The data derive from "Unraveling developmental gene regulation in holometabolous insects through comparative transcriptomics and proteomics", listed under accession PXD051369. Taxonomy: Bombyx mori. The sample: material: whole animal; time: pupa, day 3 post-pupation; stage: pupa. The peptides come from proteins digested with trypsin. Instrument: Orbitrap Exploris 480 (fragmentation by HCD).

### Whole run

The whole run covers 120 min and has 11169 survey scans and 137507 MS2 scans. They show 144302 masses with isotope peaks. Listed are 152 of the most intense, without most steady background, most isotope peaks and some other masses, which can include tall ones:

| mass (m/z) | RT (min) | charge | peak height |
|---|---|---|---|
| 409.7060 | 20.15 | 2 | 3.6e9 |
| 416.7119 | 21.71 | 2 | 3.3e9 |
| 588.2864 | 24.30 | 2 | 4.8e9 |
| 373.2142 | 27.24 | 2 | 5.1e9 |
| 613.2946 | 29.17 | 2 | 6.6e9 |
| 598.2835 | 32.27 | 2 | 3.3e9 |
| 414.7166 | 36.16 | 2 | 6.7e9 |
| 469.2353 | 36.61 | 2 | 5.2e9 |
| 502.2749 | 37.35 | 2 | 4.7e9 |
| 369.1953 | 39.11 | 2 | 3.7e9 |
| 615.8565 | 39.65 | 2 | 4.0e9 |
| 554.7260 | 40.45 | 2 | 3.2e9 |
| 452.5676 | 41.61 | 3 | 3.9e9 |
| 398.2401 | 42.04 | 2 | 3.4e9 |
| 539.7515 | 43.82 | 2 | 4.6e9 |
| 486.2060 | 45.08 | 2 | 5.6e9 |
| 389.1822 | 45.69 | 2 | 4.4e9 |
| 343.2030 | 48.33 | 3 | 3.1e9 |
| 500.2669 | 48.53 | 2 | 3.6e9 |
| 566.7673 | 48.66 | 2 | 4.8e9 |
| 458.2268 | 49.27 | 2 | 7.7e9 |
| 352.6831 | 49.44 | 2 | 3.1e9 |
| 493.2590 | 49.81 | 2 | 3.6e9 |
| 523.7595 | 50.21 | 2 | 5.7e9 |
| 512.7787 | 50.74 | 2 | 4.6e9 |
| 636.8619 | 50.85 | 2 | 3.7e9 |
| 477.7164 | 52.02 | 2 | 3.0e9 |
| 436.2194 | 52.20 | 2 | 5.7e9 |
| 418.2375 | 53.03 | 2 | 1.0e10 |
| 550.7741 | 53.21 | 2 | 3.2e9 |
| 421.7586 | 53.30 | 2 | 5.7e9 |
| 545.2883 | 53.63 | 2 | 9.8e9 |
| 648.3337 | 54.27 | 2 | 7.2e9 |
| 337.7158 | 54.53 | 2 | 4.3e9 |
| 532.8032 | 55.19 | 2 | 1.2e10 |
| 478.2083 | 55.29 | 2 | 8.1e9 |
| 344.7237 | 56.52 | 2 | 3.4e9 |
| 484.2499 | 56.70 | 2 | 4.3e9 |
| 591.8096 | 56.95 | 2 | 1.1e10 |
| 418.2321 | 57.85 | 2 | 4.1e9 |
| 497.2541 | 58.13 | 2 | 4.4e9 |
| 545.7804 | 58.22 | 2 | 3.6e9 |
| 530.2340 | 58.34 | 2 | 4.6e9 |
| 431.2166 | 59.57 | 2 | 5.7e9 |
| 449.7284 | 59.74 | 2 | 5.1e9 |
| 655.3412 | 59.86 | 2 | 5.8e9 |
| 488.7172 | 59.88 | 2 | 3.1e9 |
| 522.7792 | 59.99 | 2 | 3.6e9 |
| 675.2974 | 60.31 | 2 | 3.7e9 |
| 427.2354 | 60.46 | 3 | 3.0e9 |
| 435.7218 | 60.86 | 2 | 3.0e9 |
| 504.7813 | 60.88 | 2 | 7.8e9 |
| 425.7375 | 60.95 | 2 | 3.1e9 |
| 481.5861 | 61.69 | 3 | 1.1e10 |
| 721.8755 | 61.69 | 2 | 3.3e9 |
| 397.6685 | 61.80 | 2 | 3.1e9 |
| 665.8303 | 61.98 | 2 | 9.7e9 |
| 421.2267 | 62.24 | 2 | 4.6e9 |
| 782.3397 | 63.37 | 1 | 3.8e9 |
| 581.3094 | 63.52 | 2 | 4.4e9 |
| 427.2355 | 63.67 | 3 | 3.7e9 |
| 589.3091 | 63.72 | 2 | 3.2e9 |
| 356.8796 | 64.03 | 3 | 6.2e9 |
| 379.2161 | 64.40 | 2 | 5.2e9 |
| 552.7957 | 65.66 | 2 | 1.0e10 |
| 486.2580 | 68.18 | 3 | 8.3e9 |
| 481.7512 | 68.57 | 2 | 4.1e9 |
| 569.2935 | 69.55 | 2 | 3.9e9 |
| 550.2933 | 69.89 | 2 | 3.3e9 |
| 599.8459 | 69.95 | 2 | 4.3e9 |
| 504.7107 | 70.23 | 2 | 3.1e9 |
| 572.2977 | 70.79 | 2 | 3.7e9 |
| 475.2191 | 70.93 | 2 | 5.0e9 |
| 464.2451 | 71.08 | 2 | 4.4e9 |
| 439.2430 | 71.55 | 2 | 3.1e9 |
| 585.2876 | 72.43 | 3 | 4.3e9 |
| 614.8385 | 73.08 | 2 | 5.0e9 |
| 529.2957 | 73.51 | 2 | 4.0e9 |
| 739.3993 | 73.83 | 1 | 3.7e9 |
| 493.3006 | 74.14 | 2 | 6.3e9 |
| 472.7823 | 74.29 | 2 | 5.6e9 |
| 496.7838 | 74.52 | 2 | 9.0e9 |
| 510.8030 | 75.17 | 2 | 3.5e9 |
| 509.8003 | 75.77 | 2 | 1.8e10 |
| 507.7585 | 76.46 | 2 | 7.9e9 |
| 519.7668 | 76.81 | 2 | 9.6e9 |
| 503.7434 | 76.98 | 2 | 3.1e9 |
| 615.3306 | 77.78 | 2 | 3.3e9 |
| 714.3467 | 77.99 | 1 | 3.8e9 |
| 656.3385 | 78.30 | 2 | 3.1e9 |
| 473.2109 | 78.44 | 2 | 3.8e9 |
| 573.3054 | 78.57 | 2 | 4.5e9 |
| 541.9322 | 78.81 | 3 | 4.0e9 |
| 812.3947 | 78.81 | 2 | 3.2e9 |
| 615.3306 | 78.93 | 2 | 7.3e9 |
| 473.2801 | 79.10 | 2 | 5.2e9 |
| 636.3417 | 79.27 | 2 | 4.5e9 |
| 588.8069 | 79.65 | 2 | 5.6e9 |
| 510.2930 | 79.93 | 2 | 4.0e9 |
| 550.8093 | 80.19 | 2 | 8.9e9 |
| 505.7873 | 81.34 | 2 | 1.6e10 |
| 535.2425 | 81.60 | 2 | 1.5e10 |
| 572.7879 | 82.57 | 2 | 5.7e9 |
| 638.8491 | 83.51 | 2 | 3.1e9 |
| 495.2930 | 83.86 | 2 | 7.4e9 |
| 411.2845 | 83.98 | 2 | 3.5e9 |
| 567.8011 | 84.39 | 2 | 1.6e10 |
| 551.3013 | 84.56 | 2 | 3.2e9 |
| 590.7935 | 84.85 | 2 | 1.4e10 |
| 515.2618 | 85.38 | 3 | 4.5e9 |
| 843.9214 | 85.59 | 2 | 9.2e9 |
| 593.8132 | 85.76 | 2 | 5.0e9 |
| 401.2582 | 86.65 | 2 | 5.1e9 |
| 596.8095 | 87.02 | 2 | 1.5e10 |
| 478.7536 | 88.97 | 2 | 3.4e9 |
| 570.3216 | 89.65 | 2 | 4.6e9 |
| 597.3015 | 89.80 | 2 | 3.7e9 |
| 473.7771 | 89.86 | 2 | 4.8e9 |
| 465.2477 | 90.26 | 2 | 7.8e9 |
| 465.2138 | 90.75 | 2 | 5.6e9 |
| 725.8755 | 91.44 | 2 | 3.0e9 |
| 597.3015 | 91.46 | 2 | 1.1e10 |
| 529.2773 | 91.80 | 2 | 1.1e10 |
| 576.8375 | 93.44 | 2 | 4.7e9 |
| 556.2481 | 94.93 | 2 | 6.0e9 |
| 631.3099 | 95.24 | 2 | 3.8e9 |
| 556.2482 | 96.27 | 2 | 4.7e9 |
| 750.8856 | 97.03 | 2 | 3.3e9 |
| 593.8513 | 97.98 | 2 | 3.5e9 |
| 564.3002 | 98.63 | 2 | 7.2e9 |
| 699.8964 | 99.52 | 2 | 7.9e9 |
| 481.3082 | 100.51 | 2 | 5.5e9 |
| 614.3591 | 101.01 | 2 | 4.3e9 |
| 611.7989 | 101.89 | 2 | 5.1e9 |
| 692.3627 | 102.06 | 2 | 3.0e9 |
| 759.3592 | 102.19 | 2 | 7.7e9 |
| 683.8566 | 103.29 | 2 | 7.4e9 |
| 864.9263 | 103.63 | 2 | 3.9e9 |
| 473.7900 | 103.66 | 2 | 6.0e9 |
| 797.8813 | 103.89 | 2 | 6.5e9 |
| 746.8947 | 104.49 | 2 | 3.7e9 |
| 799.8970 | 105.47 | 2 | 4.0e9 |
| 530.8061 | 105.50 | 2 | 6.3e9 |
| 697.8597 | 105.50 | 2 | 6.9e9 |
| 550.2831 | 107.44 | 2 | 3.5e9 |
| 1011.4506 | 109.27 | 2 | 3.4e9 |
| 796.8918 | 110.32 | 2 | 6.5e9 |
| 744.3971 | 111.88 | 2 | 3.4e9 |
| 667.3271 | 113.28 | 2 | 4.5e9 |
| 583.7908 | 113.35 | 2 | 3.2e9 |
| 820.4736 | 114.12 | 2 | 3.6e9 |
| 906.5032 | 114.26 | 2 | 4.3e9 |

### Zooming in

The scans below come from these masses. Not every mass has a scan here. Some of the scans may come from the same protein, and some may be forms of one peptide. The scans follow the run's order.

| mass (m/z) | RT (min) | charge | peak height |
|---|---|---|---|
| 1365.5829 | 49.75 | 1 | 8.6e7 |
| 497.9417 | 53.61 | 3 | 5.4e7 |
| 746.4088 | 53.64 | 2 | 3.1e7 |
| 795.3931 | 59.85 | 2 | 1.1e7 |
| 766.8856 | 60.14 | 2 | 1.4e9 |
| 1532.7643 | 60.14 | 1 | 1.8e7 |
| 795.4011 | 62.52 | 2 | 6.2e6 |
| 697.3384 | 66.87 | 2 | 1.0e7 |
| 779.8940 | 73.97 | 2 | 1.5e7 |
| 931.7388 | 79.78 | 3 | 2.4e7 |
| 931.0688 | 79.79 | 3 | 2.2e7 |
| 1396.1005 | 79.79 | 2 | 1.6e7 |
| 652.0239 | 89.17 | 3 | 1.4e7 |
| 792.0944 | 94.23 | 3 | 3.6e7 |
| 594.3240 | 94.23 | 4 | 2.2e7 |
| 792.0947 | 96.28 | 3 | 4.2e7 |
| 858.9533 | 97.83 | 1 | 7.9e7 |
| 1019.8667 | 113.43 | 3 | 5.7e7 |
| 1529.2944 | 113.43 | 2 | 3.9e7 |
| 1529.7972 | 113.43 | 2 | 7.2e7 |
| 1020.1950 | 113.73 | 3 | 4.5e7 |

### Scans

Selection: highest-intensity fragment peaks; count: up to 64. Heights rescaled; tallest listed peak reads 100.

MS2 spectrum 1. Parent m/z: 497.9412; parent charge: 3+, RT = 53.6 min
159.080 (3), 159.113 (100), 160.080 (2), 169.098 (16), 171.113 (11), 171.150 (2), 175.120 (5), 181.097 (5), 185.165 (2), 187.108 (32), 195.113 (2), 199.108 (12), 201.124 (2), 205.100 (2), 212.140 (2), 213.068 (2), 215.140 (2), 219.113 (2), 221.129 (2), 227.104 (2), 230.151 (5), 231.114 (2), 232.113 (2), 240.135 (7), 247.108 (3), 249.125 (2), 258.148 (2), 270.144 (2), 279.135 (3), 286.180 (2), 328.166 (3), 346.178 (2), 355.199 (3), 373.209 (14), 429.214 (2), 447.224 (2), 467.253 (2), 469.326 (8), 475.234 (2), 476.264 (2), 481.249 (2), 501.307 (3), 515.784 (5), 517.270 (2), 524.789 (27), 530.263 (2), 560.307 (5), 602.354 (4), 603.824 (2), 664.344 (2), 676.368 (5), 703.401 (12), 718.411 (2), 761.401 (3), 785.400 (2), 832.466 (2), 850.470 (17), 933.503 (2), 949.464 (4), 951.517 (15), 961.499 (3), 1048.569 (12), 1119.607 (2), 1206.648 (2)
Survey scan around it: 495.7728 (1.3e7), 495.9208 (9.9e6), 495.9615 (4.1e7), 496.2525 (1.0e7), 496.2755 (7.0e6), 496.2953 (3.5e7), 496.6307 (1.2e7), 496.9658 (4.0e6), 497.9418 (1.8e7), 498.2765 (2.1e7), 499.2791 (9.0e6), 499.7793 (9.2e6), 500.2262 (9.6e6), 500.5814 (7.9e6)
First choice: SVVSAPTFTTKPEK (0.99)
From: Hemolin (C4PAW6)
Peak assignments: 501.307: y4; 602.354: y5; 703.401: y6; 850.470: y7; 951.517: y8; 476.264: y8(2+); 1048.569: y9; 524.789: y9(2+); 1206.648: y11; 603.824: y11(2+); 187.108: b2; 286.180: b3; 373.209: b4; 1119.607: b11; 560.307: b11(2+); 258.148: y2-H2O; 832.466: y7-H2O; 933.503: y8-H2O; 467.253: y8-H2O(2+); 515.784: y9-H2O(2+); 169.098: b2-H2O; 355.199: b4-H2O; 664.344: b13-H2O(2+); 159.113: a2; 171.113: int(PT-CO); 181.097: int(PT-H2O); 199.108: int(PT); 212.140: int(TK-H2O); 221.129: int(TF-CO); 227.104: int(PE); 230.151: int(TK); 231.114: int(TF-H2O); 249.125: int(TF); 270.144: int(APT); 328.166: int(PTF-H2O); 346.178: int(PTF); 447.224: int(PTFT); 676.368: int(PTFTTK)

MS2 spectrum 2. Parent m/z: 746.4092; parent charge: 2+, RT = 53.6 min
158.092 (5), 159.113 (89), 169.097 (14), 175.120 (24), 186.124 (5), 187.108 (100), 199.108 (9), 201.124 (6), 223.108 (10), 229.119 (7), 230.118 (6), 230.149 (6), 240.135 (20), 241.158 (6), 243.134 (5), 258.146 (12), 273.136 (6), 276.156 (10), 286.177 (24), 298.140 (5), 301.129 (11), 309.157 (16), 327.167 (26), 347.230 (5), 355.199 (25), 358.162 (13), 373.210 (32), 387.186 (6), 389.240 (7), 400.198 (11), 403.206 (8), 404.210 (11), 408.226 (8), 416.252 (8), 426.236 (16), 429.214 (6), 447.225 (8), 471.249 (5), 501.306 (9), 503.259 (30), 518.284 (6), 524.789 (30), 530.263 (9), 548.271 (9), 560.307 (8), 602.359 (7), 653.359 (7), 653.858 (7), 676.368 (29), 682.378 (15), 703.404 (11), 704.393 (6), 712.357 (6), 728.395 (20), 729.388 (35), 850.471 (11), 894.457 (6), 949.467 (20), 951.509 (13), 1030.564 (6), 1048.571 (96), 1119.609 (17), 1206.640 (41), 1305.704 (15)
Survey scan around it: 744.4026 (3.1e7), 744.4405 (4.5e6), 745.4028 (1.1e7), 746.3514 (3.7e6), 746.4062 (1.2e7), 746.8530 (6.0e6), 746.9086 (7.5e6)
Same neutral mass as scan 1, in a different charge state and at about the same time. The peaks in common include that scan's y4, y5, y6, y7, y8, y9, y9(2+) and y11.
First choice: SVVSAPTFTTKPEK (0.99)
From: Hemolin (C4PAW6)
Peak assignments: 276.156: y2; 501.306: y4; 602.359: y5; 703.404: y6; 850.471: y7; 951.509: y8; 1048.571: y9; 524.789: y9(2+); 1206.640: y11; 1305.704: y12; 653.359: y12(2+); 187.108: b2; 286.177: b3; 373.210: b4; 1119.609: b11; 560.307: b11(2+); 258.146: y2-H2O; 1030.564: y9-H2O; 169.097: b2-H2O; 355.199: b4-H2O; 426.236: b5-H2O; 159.113: a2; 199.108: int(PT); 230.149: int(TK); 447.225: int(PTFT); 548.271: int(PTFTT); 676.368: int(PTFTTK); 653.858: y12(2+)+i

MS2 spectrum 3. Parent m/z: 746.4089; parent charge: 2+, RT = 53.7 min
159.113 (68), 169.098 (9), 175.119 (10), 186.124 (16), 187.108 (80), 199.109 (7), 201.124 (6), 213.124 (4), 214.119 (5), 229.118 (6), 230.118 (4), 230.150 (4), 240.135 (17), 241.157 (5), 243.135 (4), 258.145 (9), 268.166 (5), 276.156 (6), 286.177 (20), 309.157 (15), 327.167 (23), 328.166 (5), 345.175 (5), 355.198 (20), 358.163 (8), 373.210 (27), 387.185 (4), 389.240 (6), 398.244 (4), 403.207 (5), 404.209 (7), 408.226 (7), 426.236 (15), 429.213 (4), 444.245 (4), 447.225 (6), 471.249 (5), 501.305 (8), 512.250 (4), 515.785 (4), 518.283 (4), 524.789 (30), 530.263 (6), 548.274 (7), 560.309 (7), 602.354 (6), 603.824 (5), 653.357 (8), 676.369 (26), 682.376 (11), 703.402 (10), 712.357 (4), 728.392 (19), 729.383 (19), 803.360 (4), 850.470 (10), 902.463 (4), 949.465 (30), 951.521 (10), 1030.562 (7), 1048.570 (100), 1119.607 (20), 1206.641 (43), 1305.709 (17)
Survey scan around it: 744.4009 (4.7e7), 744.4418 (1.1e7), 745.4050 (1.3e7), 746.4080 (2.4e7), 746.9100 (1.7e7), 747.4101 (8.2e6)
Same precursor as scan 2 and at about the same time. Shared peaks include scan 2's y6, y7, y8, y9, y9(2+), y11, y12 and y12(2+).
First choice: SVVSAPTFTTKPEK (0.99)
From: Hemolin (C4PAW6)
Peak assignments: 276.156: y2; 501.305: y4; 602.354: y5; 703.402: y6; 850.470: y7; 951.521: y8; 1048.570: y9; 524.789: y9(2+); 1206.641: y11; 603.824: y11(2+); 1305.709: y12; 653.357: y12(2+); 187.108: b2; 286.177: b3; 373.210: b4; 444.245: b5; 1119.607: b11; 560.309: b11(2+); 258.145: y2-H2O; 1030.562: y9-H2O; 515.785: y9-H2O(2+); 169.098: b2-H2O; 268.166: b3-H2O; 355.198: b4-H2O; 426.236: b5-H2O; 159.113: a2; 199.109: int(PT); 230.150: int(TK); 447.225: int(PTFT); 548.274: int(PTFTT); 676.369: int(PTFTTK)

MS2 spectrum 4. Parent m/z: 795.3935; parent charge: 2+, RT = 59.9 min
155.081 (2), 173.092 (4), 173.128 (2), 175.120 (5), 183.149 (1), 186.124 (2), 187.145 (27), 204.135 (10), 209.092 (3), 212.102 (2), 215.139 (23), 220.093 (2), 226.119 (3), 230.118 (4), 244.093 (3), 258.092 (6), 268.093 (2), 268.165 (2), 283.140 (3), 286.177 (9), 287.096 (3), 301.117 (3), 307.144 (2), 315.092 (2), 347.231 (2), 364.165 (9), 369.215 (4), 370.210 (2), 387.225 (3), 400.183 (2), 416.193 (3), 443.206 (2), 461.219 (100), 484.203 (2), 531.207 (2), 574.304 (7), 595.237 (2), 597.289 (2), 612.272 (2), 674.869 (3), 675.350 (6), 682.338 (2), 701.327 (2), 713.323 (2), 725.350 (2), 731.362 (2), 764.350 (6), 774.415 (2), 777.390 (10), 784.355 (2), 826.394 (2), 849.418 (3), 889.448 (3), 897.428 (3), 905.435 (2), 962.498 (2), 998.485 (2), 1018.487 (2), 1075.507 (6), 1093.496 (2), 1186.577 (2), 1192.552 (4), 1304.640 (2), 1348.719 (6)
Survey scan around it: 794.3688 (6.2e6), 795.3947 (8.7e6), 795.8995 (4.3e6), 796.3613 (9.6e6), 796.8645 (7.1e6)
First choice: no reliable match

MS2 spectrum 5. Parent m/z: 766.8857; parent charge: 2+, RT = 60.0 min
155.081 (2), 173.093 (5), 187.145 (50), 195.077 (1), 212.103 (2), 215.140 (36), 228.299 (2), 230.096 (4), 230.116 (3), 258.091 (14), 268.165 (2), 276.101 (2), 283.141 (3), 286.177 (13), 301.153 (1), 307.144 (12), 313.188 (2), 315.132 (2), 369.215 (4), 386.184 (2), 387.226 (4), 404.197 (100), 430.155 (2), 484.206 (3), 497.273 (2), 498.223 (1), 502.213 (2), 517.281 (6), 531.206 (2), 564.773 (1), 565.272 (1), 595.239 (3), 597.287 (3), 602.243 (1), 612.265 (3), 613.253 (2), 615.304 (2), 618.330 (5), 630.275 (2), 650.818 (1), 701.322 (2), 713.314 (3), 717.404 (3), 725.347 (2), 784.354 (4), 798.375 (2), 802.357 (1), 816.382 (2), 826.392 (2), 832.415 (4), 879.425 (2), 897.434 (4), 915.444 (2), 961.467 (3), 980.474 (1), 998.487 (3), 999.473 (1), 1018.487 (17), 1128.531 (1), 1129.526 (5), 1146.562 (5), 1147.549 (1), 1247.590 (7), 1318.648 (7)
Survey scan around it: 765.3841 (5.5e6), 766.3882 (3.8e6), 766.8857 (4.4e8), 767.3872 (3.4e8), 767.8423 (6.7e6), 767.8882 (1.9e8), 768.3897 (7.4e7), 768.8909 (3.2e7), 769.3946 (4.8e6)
First choice: TLATQGEDVTIPC[Carbamidomethyl]K (0.99)
From: Hemolin (C4PAW6)
Peak assignments: 307.144: y2; 404.197: y3; 517.281: y4; 618.330: y5; 717.404: y6; 832.415: y7; 961.467: y8; 1018.487: y9; 1146.562: y10; 1247.590: y11; 1318.648: y12; 215.140: b2; 286.177: b3; 387.226: b4; 816.382: b8; 915.444: b9; 386.184: y3-H2O; 1128.531: y10-H2O; 1129.526: y10-NH3; 564.773: y10-H2O(2+); 565.272: y10-NH3(2+); 615.304: y11-H2O(2+); 650.818: y12-H2O(2+); 268.165: b3-H2O; 369.215: b4-H2O; 497.273: b5-H2O; 798.375: b8-H2O; 897.434: b9-H2O; 998.487: b10-H2O; 999.473: b10-NH3; 187.145: a2; 155.081: int(AT-H2O); 173.093: int(AT); 212.103: int(TQ-H2O); 230.096: int(PC[Carbamidomethyl]-CO); 230.116: int(TQ); 258.091: int(PC[Carbamidomethyl]); 283.141: int(ATQ-H2O); 301.153: int(ATQ); 315.132: int(QGE); 430.155: int(QGED)

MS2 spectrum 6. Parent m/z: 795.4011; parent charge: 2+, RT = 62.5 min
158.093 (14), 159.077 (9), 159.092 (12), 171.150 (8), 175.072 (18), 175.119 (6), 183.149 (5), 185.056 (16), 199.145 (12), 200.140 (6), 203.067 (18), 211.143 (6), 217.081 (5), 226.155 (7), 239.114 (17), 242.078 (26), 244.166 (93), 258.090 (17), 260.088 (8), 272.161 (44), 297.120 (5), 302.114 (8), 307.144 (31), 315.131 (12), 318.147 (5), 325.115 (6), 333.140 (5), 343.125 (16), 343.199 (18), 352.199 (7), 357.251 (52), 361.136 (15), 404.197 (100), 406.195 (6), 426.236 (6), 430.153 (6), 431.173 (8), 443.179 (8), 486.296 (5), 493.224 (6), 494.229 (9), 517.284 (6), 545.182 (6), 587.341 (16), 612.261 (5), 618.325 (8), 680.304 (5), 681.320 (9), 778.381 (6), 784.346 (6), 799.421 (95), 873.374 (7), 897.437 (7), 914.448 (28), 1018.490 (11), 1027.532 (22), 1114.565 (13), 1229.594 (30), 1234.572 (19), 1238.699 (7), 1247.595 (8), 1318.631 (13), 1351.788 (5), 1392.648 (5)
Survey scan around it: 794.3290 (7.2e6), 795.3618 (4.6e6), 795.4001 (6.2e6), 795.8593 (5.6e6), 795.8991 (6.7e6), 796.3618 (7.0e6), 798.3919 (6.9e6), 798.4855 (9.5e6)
Compared with scan 5, this peptide measures about 57.03 Da heavier. The peaks in common include scan 5's y2, y3, y4, y5, y9, y11 and y12. Moved by the same mass: that scan's b3 to 343.199.
First choice: [Carbamidomethyl]-TLATQGEDVTIPC[Carbamidomethyl]K (0.85); or other (0.15)
From: Hemolin (C4PAW6)
Peak assignments: 307.144: y2; 404.197: y3; 517.284: y4; 618.325: y5; 1018.490: y9; 1247.595: y11; 1318.631: y12; 159.077: b1; 272.161: b2; 343.199: b3; 1229.594: y11-H2O; 426.236: b4-H2O; 244.166: a2; 297.120: int(QGE-H2O); 315.131: int(QGE)

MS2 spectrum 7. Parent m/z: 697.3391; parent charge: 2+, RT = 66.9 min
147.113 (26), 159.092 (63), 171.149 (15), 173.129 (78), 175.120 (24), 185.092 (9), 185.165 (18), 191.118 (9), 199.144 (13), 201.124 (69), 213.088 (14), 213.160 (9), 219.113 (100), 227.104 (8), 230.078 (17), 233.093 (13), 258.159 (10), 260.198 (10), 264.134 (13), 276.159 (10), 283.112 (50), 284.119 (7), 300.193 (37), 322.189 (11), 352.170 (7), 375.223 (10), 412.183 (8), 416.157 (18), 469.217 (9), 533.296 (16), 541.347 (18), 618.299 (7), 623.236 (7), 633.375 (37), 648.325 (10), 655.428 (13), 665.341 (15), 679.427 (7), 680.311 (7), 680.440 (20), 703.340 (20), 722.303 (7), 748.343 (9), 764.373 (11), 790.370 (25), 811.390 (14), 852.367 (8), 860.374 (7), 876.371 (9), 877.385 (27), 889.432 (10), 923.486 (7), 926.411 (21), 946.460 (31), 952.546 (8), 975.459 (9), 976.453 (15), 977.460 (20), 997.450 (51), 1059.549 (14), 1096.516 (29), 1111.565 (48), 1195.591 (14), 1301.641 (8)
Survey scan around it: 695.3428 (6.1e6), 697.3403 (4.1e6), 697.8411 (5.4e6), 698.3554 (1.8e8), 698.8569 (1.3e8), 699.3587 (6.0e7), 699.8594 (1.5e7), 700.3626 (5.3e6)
First choice: unidentified
Several fragments fit a peptide of similar m/z: YSTPDPEGGQLGVSPHMYR (3+, m/z 697.66): 175.120: y1; 703.340: y5; 790.370: y6; 889.432: y7; 946.460: y8; 1301.641: y12

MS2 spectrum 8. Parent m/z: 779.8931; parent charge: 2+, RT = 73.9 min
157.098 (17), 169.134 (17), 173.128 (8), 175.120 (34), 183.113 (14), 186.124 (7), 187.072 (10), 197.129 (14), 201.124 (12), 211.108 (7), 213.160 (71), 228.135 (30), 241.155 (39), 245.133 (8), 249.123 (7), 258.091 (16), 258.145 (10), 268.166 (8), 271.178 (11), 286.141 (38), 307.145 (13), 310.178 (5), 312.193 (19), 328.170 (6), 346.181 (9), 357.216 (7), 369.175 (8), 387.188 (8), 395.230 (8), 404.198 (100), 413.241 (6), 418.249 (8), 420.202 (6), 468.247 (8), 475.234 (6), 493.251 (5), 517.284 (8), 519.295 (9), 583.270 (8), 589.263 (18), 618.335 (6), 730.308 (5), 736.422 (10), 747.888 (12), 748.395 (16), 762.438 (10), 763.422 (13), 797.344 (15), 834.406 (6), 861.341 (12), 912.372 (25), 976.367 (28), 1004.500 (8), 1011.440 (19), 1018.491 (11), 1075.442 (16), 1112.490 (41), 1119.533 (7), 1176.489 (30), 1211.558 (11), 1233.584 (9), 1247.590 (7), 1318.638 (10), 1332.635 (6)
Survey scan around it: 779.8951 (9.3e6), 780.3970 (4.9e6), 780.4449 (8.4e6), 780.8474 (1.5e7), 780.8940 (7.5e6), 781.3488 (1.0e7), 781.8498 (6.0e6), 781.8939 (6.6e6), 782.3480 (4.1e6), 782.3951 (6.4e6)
Against scan 5, the neutral mass is about 26.01 Da heavier. Shared peaks include that scan's y2, y3, y4, y5, y9, y11 and y12. Moved by the same mass: scan 5's b2 to 241.155, b3 to 312.193, b4 to 413.241.
First choice: [Delta:H(2)C(2)]-TLATQGEDVTIPC[Carbamidomethyl]K (0.85); or other (0.15)
From: Hemolin (C4PAW6)
Peak assignments: 307.145: y2; 404.198: y3; 517.284: y4; 618.335: y5; 1018.491: y9; 1247.590: y11; 1318.638: y12; 241.155: b2; 312.193: b3; 413.241: b4; 395.230: b4-H2O; 213.160: a2

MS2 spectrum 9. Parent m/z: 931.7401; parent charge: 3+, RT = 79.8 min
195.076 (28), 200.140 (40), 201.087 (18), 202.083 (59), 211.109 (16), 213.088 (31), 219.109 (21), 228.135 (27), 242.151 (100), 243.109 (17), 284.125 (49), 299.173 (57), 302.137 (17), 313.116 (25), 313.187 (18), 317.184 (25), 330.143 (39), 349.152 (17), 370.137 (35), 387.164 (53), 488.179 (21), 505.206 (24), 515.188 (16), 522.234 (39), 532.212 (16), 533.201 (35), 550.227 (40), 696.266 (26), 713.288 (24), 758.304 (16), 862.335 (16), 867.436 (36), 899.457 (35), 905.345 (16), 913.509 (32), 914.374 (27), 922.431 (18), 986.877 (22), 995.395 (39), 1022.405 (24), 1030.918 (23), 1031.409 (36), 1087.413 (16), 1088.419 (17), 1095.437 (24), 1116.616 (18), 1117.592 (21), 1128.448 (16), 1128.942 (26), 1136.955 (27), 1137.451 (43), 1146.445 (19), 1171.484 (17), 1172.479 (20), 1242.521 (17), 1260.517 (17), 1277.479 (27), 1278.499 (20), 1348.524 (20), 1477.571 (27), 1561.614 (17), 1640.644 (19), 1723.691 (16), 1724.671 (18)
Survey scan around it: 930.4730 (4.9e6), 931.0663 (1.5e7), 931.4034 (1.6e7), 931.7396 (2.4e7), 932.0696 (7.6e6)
First choice: SNQGYYGC[Carbamidomethyl]TASNEHGAEYAETALQVA as its M+2 isotope (0.90)
From: Hemolin (C4PAW6)
Peak assignments: 317.184: y3; 202.083: b2; 330.143: b3; 387.164: b4; 550.227: b5; 713.288: b6; 1031.409: b9; 995.395: b18(2+); 1030.918: b19(2+); 1095.437: b20(2+); 299.173: y3-H2O; 922.431: y18-H2O(2+); 313.116: b3-NH3; 370.137: b4-NH3; 532.212: b5-H2O; 533.201: b5-NH3; 696.266: b6-NH3; 905.345: b17-NH3(2+); 986.877: b18-NH3(2+); 1022.405: b19-NH3(2+); 1136.955: b21-H2O(2+); 1137.451: b21-NH3(2+); 1172.479: b22-H2O(2+); 522.234: a5; 284.125: int(AET-H2O); 302.137: int(AET); 313.187: int(ALQ); 349.152: int(QGY)

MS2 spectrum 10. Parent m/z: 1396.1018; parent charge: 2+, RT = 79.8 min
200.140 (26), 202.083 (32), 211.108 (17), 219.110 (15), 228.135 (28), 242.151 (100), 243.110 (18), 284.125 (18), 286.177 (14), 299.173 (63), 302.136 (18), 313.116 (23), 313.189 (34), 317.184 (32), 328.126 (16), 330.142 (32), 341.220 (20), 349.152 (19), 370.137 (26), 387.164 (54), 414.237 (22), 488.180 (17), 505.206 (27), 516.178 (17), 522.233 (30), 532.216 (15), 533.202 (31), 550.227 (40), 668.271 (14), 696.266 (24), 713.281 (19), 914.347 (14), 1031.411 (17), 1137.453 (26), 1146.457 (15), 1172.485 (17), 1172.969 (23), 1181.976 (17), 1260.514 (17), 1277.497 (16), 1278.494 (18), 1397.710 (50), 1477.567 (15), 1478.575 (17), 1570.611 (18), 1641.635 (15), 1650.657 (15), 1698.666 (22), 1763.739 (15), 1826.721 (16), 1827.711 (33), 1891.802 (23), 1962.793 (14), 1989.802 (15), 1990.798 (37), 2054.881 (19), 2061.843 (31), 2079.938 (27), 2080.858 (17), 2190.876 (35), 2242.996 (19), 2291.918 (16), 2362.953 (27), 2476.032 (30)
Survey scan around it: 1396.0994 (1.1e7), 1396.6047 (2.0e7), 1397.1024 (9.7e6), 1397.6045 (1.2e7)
First choice: SNQGYYGC[Carbamidomethyl]TASNEHGAEYAETALQVA (0.90)
From: Hemolin (C4PAW6)
Peak assignments: 317.184: y3; 202.083: b2; 330.142: b3; 387.164: b4; 550.227: b5; 1826.721: b17; 299.173: y3-H2O; 313.116: b3-NH3; 370.137: b4-NH3; 532.216: b5-H2O; 533.202: b5-NH3; 696.266: b6-NH3; 1172.969: b22-NH3(2+); 522.233: a5; 284.125: int(AET-H2O); 286.177: int(TAL); 302.136: int(AET); 313.189: int(ALQ); 341.220: int(LQV); 349.152: int(QGY); 414.237: int(TALQ); 1827.711: b17+i

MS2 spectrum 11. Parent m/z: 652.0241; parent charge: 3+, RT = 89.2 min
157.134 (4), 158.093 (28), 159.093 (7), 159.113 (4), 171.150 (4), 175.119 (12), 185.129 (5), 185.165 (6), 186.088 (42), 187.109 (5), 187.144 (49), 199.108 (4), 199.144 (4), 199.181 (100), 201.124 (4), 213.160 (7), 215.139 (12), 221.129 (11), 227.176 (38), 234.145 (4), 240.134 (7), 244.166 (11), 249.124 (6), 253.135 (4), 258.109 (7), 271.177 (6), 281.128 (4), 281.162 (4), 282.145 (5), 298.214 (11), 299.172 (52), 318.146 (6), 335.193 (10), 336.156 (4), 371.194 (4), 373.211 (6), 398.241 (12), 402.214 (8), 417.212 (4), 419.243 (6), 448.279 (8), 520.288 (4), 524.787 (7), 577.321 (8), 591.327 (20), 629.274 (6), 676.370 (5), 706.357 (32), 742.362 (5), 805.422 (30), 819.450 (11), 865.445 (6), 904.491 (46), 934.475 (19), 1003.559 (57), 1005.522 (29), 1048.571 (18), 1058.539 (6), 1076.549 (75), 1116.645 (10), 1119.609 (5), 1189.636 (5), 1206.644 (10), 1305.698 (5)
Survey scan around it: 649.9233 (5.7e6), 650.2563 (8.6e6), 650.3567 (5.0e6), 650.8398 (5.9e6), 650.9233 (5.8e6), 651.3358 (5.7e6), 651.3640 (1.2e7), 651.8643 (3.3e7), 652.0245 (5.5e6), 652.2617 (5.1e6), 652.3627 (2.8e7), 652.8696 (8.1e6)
Relative to scan 2, this peptide measures about 462.25 Da heavier. The peaks in common include scan 2's y9, y9(2+), y11 and y12.
First choice: TITFSVVSAPTFTTKPEK (0.60); or other (0.40)
From: Hemolin (C4PAW6), if the peptide is right
Peak assignments: 373.211: y3; 187.109: y3(2+); 1048.571: y9; 524.787: y9(2+); 1119.609: y10; 1206.644: y11; 1305.698: y12; 215.139: b2; 1003.559: b10; 904.491: b17(2+); 187.144: a2; 318.146: int(TFS-H2O); 336.156: int(TFS); 417.212: int(APTF); 676.370: int(PTFTTK)

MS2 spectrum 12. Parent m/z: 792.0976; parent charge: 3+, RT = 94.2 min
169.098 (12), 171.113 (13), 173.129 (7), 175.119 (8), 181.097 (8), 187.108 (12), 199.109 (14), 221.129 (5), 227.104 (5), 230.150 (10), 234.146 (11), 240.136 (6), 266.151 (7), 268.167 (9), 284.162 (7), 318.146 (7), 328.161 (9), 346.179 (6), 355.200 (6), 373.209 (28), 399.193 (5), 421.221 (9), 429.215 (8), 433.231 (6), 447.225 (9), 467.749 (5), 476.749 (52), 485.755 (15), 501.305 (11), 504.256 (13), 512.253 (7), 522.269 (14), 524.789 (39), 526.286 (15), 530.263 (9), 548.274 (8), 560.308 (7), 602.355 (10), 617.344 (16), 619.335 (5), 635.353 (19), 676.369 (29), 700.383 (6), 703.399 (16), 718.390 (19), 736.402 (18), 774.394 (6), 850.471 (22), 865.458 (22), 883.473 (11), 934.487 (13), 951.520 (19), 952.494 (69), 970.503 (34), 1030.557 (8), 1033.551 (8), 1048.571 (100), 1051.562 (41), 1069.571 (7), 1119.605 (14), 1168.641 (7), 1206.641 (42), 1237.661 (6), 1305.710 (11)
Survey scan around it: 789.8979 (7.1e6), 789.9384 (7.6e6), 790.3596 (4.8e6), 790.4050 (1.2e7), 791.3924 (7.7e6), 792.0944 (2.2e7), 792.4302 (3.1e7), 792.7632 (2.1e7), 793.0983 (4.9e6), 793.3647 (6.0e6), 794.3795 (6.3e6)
Compared with scan 2, this peptide measures about 882.47 Da heavier. Shared peaks include that scan's y5, y6, y7, y8, y9, y9(2+), y11 and y12. Shifted by that mass: that scan's b2 to 1069.571 (b9 here), b3 to 1168.641 (b10 here).
First choice: [Acetyl]-LQHTITFSVVSAPTFTTKPEK (0.90)
From: Hemolin (C4PAW6)
Peak assignments: 373.209: y3; 187.108: y3(2+); 501.305: y4; 602.355: y5; 703.399: y6; 850.471: y7; 951.520: y8; 1048.571: y9; 524.789: y9(2+); 1119.605: y10; 560.308: y10(2+); 1206.641: y11; 1305.710: y12; 284.162: b2; 421.221: b3; 522.269: b4; 635.353: b5; 736.402: b6; 883.473: b7; 970.503: b8; 485.755: b8(2+); 1069.571: b9; 1168.641: b10; 355.200: y3-H2O; 934.487: y8-NH3; 467.749: y8-NH3(2+); 1030.557: y9-H2O; 266.151: b2-H2O; 504.256: b4-H2O; 617.344: b5-H2O; 718.390: b6-H2O; 865.458: b7-H2O; 433.231: b7-H2O(2+); 952.494: b8-H2O; 476.749: b8-H2O(2+); 1051.562: b9-H2O; 526.286: b9-H2O(2+); 1237.661: b11-H2O; 619.335: b11-H2O(2+); 169.098: int(AP); 171.113: int(PT-CO); 181.097: int(PT-H2O); 199.109: int(PT); 227.104: int(PE); 230.150: int(TK); 346.179: int(PTF); 447.225: int(PTFT); 548.274: int(PTFTT); 676.369: int(PTFTTK)

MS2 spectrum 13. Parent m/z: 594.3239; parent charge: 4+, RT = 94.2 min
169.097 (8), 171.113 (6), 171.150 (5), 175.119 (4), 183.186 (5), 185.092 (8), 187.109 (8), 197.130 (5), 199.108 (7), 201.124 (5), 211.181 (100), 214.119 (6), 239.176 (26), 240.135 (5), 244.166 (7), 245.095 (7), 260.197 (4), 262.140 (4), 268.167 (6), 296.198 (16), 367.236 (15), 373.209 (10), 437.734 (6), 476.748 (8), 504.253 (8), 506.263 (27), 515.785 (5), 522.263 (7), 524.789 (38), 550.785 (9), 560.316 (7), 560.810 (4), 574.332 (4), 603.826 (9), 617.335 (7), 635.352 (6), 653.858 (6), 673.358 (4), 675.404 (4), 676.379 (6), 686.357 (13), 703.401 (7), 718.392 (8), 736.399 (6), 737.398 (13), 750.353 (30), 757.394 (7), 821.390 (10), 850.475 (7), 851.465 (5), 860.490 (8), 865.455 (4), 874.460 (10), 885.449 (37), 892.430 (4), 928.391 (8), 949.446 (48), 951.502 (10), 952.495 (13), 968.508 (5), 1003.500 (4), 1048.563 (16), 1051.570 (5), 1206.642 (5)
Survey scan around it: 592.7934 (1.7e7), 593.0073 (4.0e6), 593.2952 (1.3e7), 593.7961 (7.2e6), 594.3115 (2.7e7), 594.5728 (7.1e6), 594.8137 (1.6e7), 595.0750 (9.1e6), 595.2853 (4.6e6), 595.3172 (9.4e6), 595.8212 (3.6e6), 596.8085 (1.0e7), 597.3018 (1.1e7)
Same neutral mass as scan 12, in a different charge state and at about the same time. Shared peaks include that scan's y3, y3(2+), y6, y7, y9, y9(2+), y10(2+) and y11.
First choice: [Acetyl]-LQHTITFSVVSAPTFTTKPEK (0.75); or other (0.25)
From: Hemolin (C4PAW6), if the peptide is right
Peak assignments: 373.209: y3; 187.109: y3(2+); 703.401: y6; 850.475: y7; 1048.563: y9; 524.789: y9(2+); 560.316: y10(2+); 1206.642: y11; 603.826: y11(2+); 522.263: b4; 635.352: b5; 736.399: b6; 515.785: y9-H2O(2+); 737.398: y14-H2O(2+); 504.253: b4-H2O; 617.335: b5-H2O; 718.392: b6-H2O; 865.455: b7-H2O; 952.495: b8-H2O; 476.748: b8-H2O(2+); 1051.570: b9-H2O

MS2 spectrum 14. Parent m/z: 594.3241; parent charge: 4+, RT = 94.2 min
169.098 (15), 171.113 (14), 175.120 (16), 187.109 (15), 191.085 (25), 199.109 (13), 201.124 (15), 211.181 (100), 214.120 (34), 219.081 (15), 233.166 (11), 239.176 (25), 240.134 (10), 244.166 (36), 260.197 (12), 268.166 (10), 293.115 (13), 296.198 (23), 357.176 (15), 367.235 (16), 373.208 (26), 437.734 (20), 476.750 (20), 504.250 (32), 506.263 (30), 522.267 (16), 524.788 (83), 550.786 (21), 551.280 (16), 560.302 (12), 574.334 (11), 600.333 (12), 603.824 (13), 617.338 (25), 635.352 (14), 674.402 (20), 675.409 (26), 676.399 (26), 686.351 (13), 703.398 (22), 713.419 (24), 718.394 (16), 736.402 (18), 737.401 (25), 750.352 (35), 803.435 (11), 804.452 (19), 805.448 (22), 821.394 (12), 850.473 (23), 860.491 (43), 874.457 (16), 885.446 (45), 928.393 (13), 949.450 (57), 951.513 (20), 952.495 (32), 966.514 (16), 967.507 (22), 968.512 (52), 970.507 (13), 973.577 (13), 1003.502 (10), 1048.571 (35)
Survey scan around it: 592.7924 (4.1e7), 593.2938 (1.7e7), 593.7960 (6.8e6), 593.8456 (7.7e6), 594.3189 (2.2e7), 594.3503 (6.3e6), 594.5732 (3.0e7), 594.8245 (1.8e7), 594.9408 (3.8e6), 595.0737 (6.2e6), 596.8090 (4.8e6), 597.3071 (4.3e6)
The same neutral mass as scan 12, in a different charge state and at about the same time. Recurring here: that scan's y3, y3(2+), y6, y7, y8, y9, y9(2+) and y10(2+).
First choice: [Acetyl]-LQHTITFSVVSAPTFTTKPEK (0.80); or other (0.20)
From: Hemolin (C4PAW6), if the peptide is right
Peak assignments: 373.208: y3; 187.109: y3(2+); 703.398: y6; 850.473: y7; 951.513: y8; 1048.571: y9; 524.788: y9(2+); 560.302: y10(2+); 603.824: y11(2+); 522.267: b4; 635.352: b5; 736.402: b6; 970.507: b8; 737.401: y14-H2O(2+); 504.250: b4-H2O; 617.338: b5-H2O; 718.394: b6-H2O; 952.495: b8-H2O; 476.750: b8-H2O(2+); 357.176: int(SAPT)

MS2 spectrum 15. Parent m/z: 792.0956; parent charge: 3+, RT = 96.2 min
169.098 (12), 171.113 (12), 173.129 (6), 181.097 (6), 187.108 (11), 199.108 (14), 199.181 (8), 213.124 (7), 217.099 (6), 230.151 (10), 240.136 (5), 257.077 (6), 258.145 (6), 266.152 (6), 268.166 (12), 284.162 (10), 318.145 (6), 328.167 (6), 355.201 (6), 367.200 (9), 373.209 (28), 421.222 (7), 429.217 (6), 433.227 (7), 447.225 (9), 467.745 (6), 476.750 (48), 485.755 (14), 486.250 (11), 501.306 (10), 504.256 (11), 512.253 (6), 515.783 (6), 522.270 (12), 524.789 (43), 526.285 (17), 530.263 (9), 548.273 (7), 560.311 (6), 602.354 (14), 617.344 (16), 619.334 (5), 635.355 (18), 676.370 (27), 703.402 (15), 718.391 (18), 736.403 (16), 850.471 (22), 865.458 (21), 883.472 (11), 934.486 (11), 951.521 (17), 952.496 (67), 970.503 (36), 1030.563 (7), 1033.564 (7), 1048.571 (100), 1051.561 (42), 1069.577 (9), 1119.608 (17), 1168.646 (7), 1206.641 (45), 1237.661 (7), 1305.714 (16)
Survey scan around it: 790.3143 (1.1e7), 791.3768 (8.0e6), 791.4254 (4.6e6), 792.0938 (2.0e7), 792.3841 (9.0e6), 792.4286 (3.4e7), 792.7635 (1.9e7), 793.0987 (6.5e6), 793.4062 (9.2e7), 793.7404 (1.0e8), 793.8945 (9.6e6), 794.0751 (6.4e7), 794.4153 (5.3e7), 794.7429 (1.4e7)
Same precursor as scan 12, but 2 min later. Recurring here: scan 12's y7, y8, y9, y9(2+), y10, y10(2+), y11 and y12.
First choice: [Acetyl]-LQHTITFSVVSAPTFTTKPEK (0.90)
From: Hemolin (C4PAW6)
Peak assignments: 373.209: y3; 187.108: y3(2+); 501.306: y4; 602.354: y5; 703.402: y6; 850.471: y7; 951.521: y8; 1048.571: y9; 524.789: y9(2+); 1119.608: y10; 560.311: y10(2+); 1206.641: y11; 1305.714: y12; 284.162: b2; 421.222: b3; 522.270: b4; 635.355: b5; 736.403: b6; 883.472: b7; 970.503: b8; 485.755: b8(2+); 1069.577: b9; 1168.646: b10; 258.145: y2-H2O; 355.201: y3-H2O; 934.486: y8-NH3; 1030.563: y9-H2O; 515.783: y9-H2O(2+); 266.152: b2-H2O; 504.256: b4-H2O; 617.344: b5-H2O; 718.391: b6-H2O; 865.458: b7-H2O; 952.496: b8-H2O; 476.750: b8-H2O(2+); 1051.561: b9-H2O; 526.285: b9-H2O(2+); 1237.661: b11-H2O; 619.334: b11-H2O(2+); 169.098: int(AP); 171.113: int(PT-CO); 181.097: int(PT-H2O); 199.108: int(PT); 230.151: int(TK); 447.225: int(PTFT); 548.273: int(PTFTT); 676.370: int(PTFTTK)

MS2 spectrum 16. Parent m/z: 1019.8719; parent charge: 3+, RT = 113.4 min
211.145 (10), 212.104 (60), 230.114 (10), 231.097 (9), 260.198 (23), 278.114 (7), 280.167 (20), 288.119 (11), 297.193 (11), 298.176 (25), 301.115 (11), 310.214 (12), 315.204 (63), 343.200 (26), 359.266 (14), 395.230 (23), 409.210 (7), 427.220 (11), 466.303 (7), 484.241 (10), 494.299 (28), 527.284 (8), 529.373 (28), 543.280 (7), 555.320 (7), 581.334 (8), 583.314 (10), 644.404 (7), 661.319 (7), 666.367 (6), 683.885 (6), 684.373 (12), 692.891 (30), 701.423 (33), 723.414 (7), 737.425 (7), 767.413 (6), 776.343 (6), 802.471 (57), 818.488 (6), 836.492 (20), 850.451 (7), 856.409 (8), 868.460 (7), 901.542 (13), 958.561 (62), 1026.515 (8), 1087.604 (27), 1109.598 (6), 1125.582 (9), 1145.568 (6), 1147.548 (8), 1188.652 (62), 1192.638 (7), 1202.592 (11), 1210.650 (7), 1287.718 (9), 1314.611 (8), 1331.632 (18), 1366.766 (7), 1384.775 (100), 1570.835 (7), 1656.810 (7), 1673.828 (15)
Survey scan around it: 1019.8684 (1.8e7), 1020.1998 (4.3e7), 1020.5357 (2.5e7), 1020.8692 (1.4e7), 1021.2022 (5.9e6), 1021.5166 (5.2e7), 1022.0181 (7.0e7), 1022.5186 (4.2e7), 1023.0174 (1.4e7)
First choice: ATGIPSPLVSWTYNGEPVTEGVTGDGLVIK (0.90)
From: Hemolin (C4PAW6)
Peak assignments: 260.198: y2; 359.266: y3; 529.373: y5; 644.404: y6; 701.423: y7; 802.471: y8; 901.542: y9; 958.561: y10; 1087.604: y11; 1188.652: y12; 1287.718: y13; 1384.775: y14; 692.891: y14(2+); 1570.835: y16; 230.114: b3; 343.200: b4; 527.284: b6; 737.425: b8; 836.492: b9; 1109.598: b11; 1210.650: b12; 1673.828: b16; 1366.766: y14-H2O; 683.885: y14-H2O(2+); 684.373: y14-NH3(2+); 212.104: b3-H2O; 818.488: b9-H2O; 1192.638: b12-H2O; 1656.810: b16-NH3; 315.204: a4; 211.145: int(IP); 231.097: int(TE); 278.114: int(YN); 280.167: int(IPS-H2O); 288.119: int(TEG); 298.176: int(IPS); 301.115: int(NGE); 310.214: int(PLV); 395.230: int(IPSP); 427.220: int(EPVT); 484.241: int(PVTEG); 494.299: int(PSPLV); 581.334: int(PSPLVS); 583.314: int(PVTEGV)

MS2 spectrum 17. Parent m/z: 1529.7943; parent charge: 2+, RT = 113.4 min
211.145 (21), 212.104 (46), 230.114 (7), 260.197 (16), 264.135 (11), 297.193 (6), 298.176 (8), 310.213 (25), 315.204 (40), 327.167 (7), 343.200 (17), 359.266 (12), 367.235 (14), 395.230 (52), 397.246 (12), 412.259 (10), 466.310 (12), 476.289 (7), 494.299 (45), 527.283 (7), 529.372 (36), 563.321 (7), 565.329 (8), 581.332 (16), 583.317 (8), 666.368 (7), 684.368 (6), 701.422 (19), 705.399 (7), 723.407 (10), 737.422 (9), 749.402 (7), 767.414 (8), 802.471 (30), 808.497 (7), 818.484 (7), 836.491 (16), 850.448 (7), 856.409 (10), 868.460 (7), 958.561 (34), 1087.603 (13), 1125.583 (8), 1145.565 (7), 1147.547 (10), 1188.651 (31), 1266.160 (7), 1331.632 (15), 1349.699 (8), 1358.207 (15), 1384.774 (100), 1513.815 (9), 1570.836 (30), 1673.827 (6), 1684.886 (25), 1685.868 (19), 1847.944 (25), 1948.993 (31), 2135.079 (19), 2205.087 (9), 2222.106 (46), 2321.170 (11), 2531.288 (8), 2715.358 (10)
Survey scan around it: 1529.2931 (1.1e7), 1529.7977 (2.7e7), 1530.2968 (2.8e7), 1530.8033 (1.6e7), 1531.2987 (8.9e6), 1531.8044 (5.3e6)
First choice: ATGIPSPLVSWTYNGEPVTEGVTGDGLVIK as its M+1 isotope (0.99)
From: Hemolin (C4PAW6)
Peak assignments: 260.197: y2; 359.266: y3; 529.372: y5; 701.422: y7; 802.471: y8; 958.561: y10; 1087.603: y11; 1188.651: y12; 1384.774: y14; 1513.815: y15; 1570.836: y16; 1684.886: y17; 1847.944: y18; 1948.993: y19; 2135.079: y20; 2222.106: y21; 2321.170: y22; 1266.160: y24(2+); 1358.207: y26(2+); 230.114: b3; 343.200: b4; 527.283: b6; 737.422: b8; 836.491: b9; 1673.827: b16; 2205.087: y21-NH3; 1349.699: y26-NH3(2+); 212.104: b3-H2O; 818.484: b9-H2O; 315.204: a4; 808.497: a9; 211.145: int(IP); 298.176: int(IPS); 310.213: int(PLV); 395.230: int(IPSP); 397.246: int(SPLV); 494.299: int(PSPLV); 581.332: int(PSPLVS)

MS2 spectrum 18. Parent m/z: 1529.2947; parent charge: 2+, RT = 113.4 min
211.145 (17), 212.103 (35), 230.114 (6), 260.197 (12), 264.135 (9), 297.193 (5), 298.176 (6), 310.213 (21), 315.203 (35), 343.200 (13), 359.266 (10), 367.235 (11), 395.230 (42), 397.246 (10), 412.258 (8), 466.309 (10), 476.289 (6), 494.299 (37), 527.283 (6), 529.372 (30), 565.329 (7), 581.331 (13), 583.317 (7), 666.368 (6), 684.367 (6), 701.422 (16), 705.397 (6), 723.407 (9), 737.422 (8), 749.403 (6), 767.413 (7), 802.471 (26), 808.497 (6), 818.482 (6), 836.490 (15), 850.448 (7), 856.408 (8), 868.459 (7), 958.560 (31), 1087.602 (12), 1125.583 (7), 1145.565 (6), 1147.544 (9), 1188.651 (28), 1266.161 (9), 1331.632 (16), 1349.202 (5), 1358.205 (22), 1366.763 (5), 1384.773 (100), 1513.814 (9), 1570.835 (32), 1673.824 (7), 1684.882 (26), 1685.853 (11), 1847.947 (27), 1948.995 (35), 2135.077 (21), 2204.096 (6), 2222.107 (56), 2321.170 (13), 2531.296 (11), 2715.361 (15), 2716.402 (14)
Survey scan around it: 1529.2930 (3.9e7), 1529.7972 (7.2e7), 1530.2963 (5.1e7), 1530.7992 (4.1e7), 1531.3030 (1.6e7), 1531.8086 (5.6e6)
The same neutral mass as scan 16, at another charge and at about the same time. Shared peaks include that scan's y5, y7, y8, y10, y11, y12, y14 and y16.
First choice: ATGIPSPLVSWTYNGEPVTEGVTGDGLVIK (0.99)
From: Hemolin (C4PAW6)
Peak assignments: 260.197: y2; 359.266: y3; 529.372: y5; 701.422: y7; 802.471: y8; 958.560: y10; 1087.602: y11; 1188.651: y12; 1384.773: y14; 1513.814: y15; 1570.835: y16; 1684.882: y17; 1847.947: y18; 1948.995: y19; 2135.077: y20; 2222.107: y21; 2321.170: y22; 2531.296: y24; 1266.161: y24(2+); 1358.205: y26(2+); 230.114: b3; 343.200: b4; 527.283: b6; 737.422: b8; 836.490: b9; 1673.824: b16; 1366.763: y14-H2O; 2204.096: y21-H2O; 1349.202: y26-H2O(2+); 212.103: b3-H2O; 818.482: b9-H2O; 315.203: a4; 808.497: a9; 211.145: int(IP); 298.176: int(IPS); 310.213: int(PLV); 395.230: int(IPSP); 397.246: int(SPLV); 494.299: int(PSPLV); 581.331: int(PSPLVS)

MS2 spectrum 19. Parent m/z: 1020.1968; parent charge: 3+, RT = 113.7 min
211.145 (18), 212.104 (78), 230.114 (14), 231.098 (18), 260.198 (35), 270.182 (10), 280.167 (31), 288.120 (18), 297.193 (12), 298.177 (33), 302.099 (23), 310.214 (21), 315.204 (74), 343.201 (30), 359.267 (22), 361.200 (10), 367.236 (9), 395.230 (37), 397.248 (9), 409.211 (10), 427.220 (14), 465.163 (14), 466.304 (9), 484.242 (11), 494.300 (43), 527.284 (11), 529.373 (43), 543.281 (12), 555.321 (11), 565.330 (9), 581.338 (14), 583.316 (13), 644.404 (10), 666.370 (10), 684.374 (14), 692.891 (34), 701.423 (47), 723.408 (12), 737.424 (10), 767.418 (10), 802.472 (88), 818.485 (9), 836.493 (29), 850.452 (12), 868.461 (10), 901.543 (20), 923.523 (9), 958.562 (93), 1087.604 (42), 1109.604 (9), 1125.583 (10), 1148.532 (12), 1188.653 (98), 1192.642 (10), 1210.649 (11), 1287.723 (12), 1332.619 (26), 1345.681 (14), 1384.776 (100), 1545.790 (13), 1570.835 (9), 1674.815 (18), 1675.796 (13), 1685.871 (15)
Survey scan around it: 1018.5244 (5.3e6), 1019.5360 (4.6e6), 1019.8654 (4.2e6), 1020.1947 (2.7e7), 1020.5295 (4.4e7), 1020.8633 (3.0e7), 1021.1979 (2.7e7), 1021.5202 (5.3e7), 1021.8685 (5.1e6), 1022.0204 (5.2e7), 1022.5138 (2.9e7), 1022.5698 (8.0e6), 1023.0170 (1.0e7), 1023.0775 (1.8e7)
Against scan 16, this peptide measures about 0.97 Da heavier. The peaks in common include scan 16's y9, y10, y11, y12, y13, y14, y14(2+) and y16. Moved by the same mass: that scan's b16 to 1674.815.
First choice: ATGIPSPLVSWTYN[Deamidated]GEPVTEGVTGDGLVIK (0.90)
From: Hemolin (C4PAW6)
Peak assignments: 260.198: y2; 359.267: y3; 529.373: y5; 644.404: y6; 701.423: y7; 802.472: y8; 901.543: y9; 958.562: y10; 1087.604: y11; 1188.653: y12; 1287.723: y13; 1384.776: y14; 692.891: y14(2+); 1570.835: y16; 1685.871: y17; 230.114: b3; 343.201: b4; 527.284: b6; 737.424: b8; 836.493: b9; 923.523: b10; 1109.604: b11; 1210.649: b12; 1674.815: b16; 684.374: y14-NH3(2+); 212.104: b3-H2O; 818.485: b9-H2O; 1192.642: b12-H2O; 315.204: a4; 211.145: int(IP); 231.098: int(TE); 270.182: int(GLV); 280.167: int(IPS-H2O); 288.120: int(TEG); 298.177: int(IPS); 302.099: int(N[Deamidated]GE); 310.214: int(PLV); 395.230: int(IPSP); 397.248: int(SPLV); 427.220: int(EPVT); 465.163: int(YN[Deamidated]GE); 484.242: int(PVTEG); 494.300: int(PSPLV); 583.316: int(PVTEGV)

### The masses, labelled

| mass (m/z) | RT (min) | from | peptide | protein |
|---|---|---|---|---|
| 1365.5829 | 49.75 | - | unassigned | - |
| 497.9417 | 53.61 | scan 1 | SVVSAPTFTTKPEK | Hemolin (C4PAW6) |
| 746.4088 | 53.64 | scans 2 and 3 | SVVSAPTFTTKPEK | Hemolin (C4PAW6) |
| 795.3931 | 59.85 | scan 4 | unassigned | - |
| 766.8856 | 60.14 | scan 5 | TLATQGEDVTIPC[Carbamidomethyl]K | Hemolin (C4PAW6) |
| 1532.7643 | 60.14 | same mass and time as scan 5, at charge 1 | TLATQGEDVTIPC[Carbamidomethyl]K | Hemolin (C4PAW6) |
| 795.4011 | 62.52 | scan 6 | [Carbamidomethyl]-TLATQGEDVTIPC[Carbamidomethyl]K | Hemolin (C4PAW6) |
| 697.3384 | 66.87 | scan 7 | unassigned | - |
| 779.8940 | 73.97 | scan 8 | [Delta:H(2)C(2)]-TLATQGEDVTIPC[Carbamidomethyl]K | Hemolin (C4PAW6) |
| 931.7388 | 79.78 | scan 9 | SNQGYYGC[Carbamidomethyl]TASNEHGAEYAETALQVA as its M+2 isotope | Hemolin (C4PAW6) |
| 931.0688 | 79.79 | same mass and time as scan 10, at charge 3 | SNQGYYGC[Carbamidomethyl]TASNEHGAEYAETALQVA | Hemolin (C4PAW6) |
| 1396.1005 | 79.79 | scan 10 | SNQGYYGC[Carbamidomethyl]TASNEHGAEYAETALQVA | Hemolin (C4PAW6) |
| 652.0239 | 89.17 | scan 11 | TITFSVVSAPTFTTKPEK (uncertain) | Hemolin (C4PAW6), if the peptide is right |
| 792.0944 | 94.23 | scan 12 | [Acetyl]-LQHTITFSVVSAPTFTTKPEK | Hemolin (C4PAW6) |
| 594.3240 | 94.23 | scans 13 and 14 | [Acetyl]-LQHTITFSVVSAPTFTTKPEK (uncertain) | Hemolin (C4PAW6), if the peptide is right |
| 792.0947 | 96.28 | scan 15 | [Acetyl]-LQHTITFSVVSAPTFTTKPEK | Hemolin (C4PAW6) |
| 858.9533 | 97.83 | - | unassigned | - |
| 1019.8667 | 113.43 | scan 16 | ATGIPSPLVSWTYNGEPVTEGVTGDGLVIK | Hemolin (C4PAW6) |
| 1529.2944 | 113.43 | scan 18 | ATGIPSPLVSWTYNGEPVTEGVTGDGLVIK | Hemolin (C4PAW6) |
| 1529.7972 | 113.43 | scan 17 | ATGIPSPLVSWTYNGEPVTEGVTGDGLVIK as its M+1 isotope | Hemolin (C4PAW6) |
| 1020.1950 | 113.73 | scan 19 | ATGIPSPLVSWTYN[Deamidated]GEPVTEGVTGDGLVIK | Hemolin (C4PAW6) |

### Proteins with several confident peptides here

- Scans 1, 2, 3, 5, 6, 8, 9, 10, 12, 15, 16, 17, 18 and 19: 5 peptides of Hemolin (C4PAW6). These scans cover residues 315-335, 337-380 and 385-410 of its 410 residues. Scans 11, 13 and 14 may belong here too.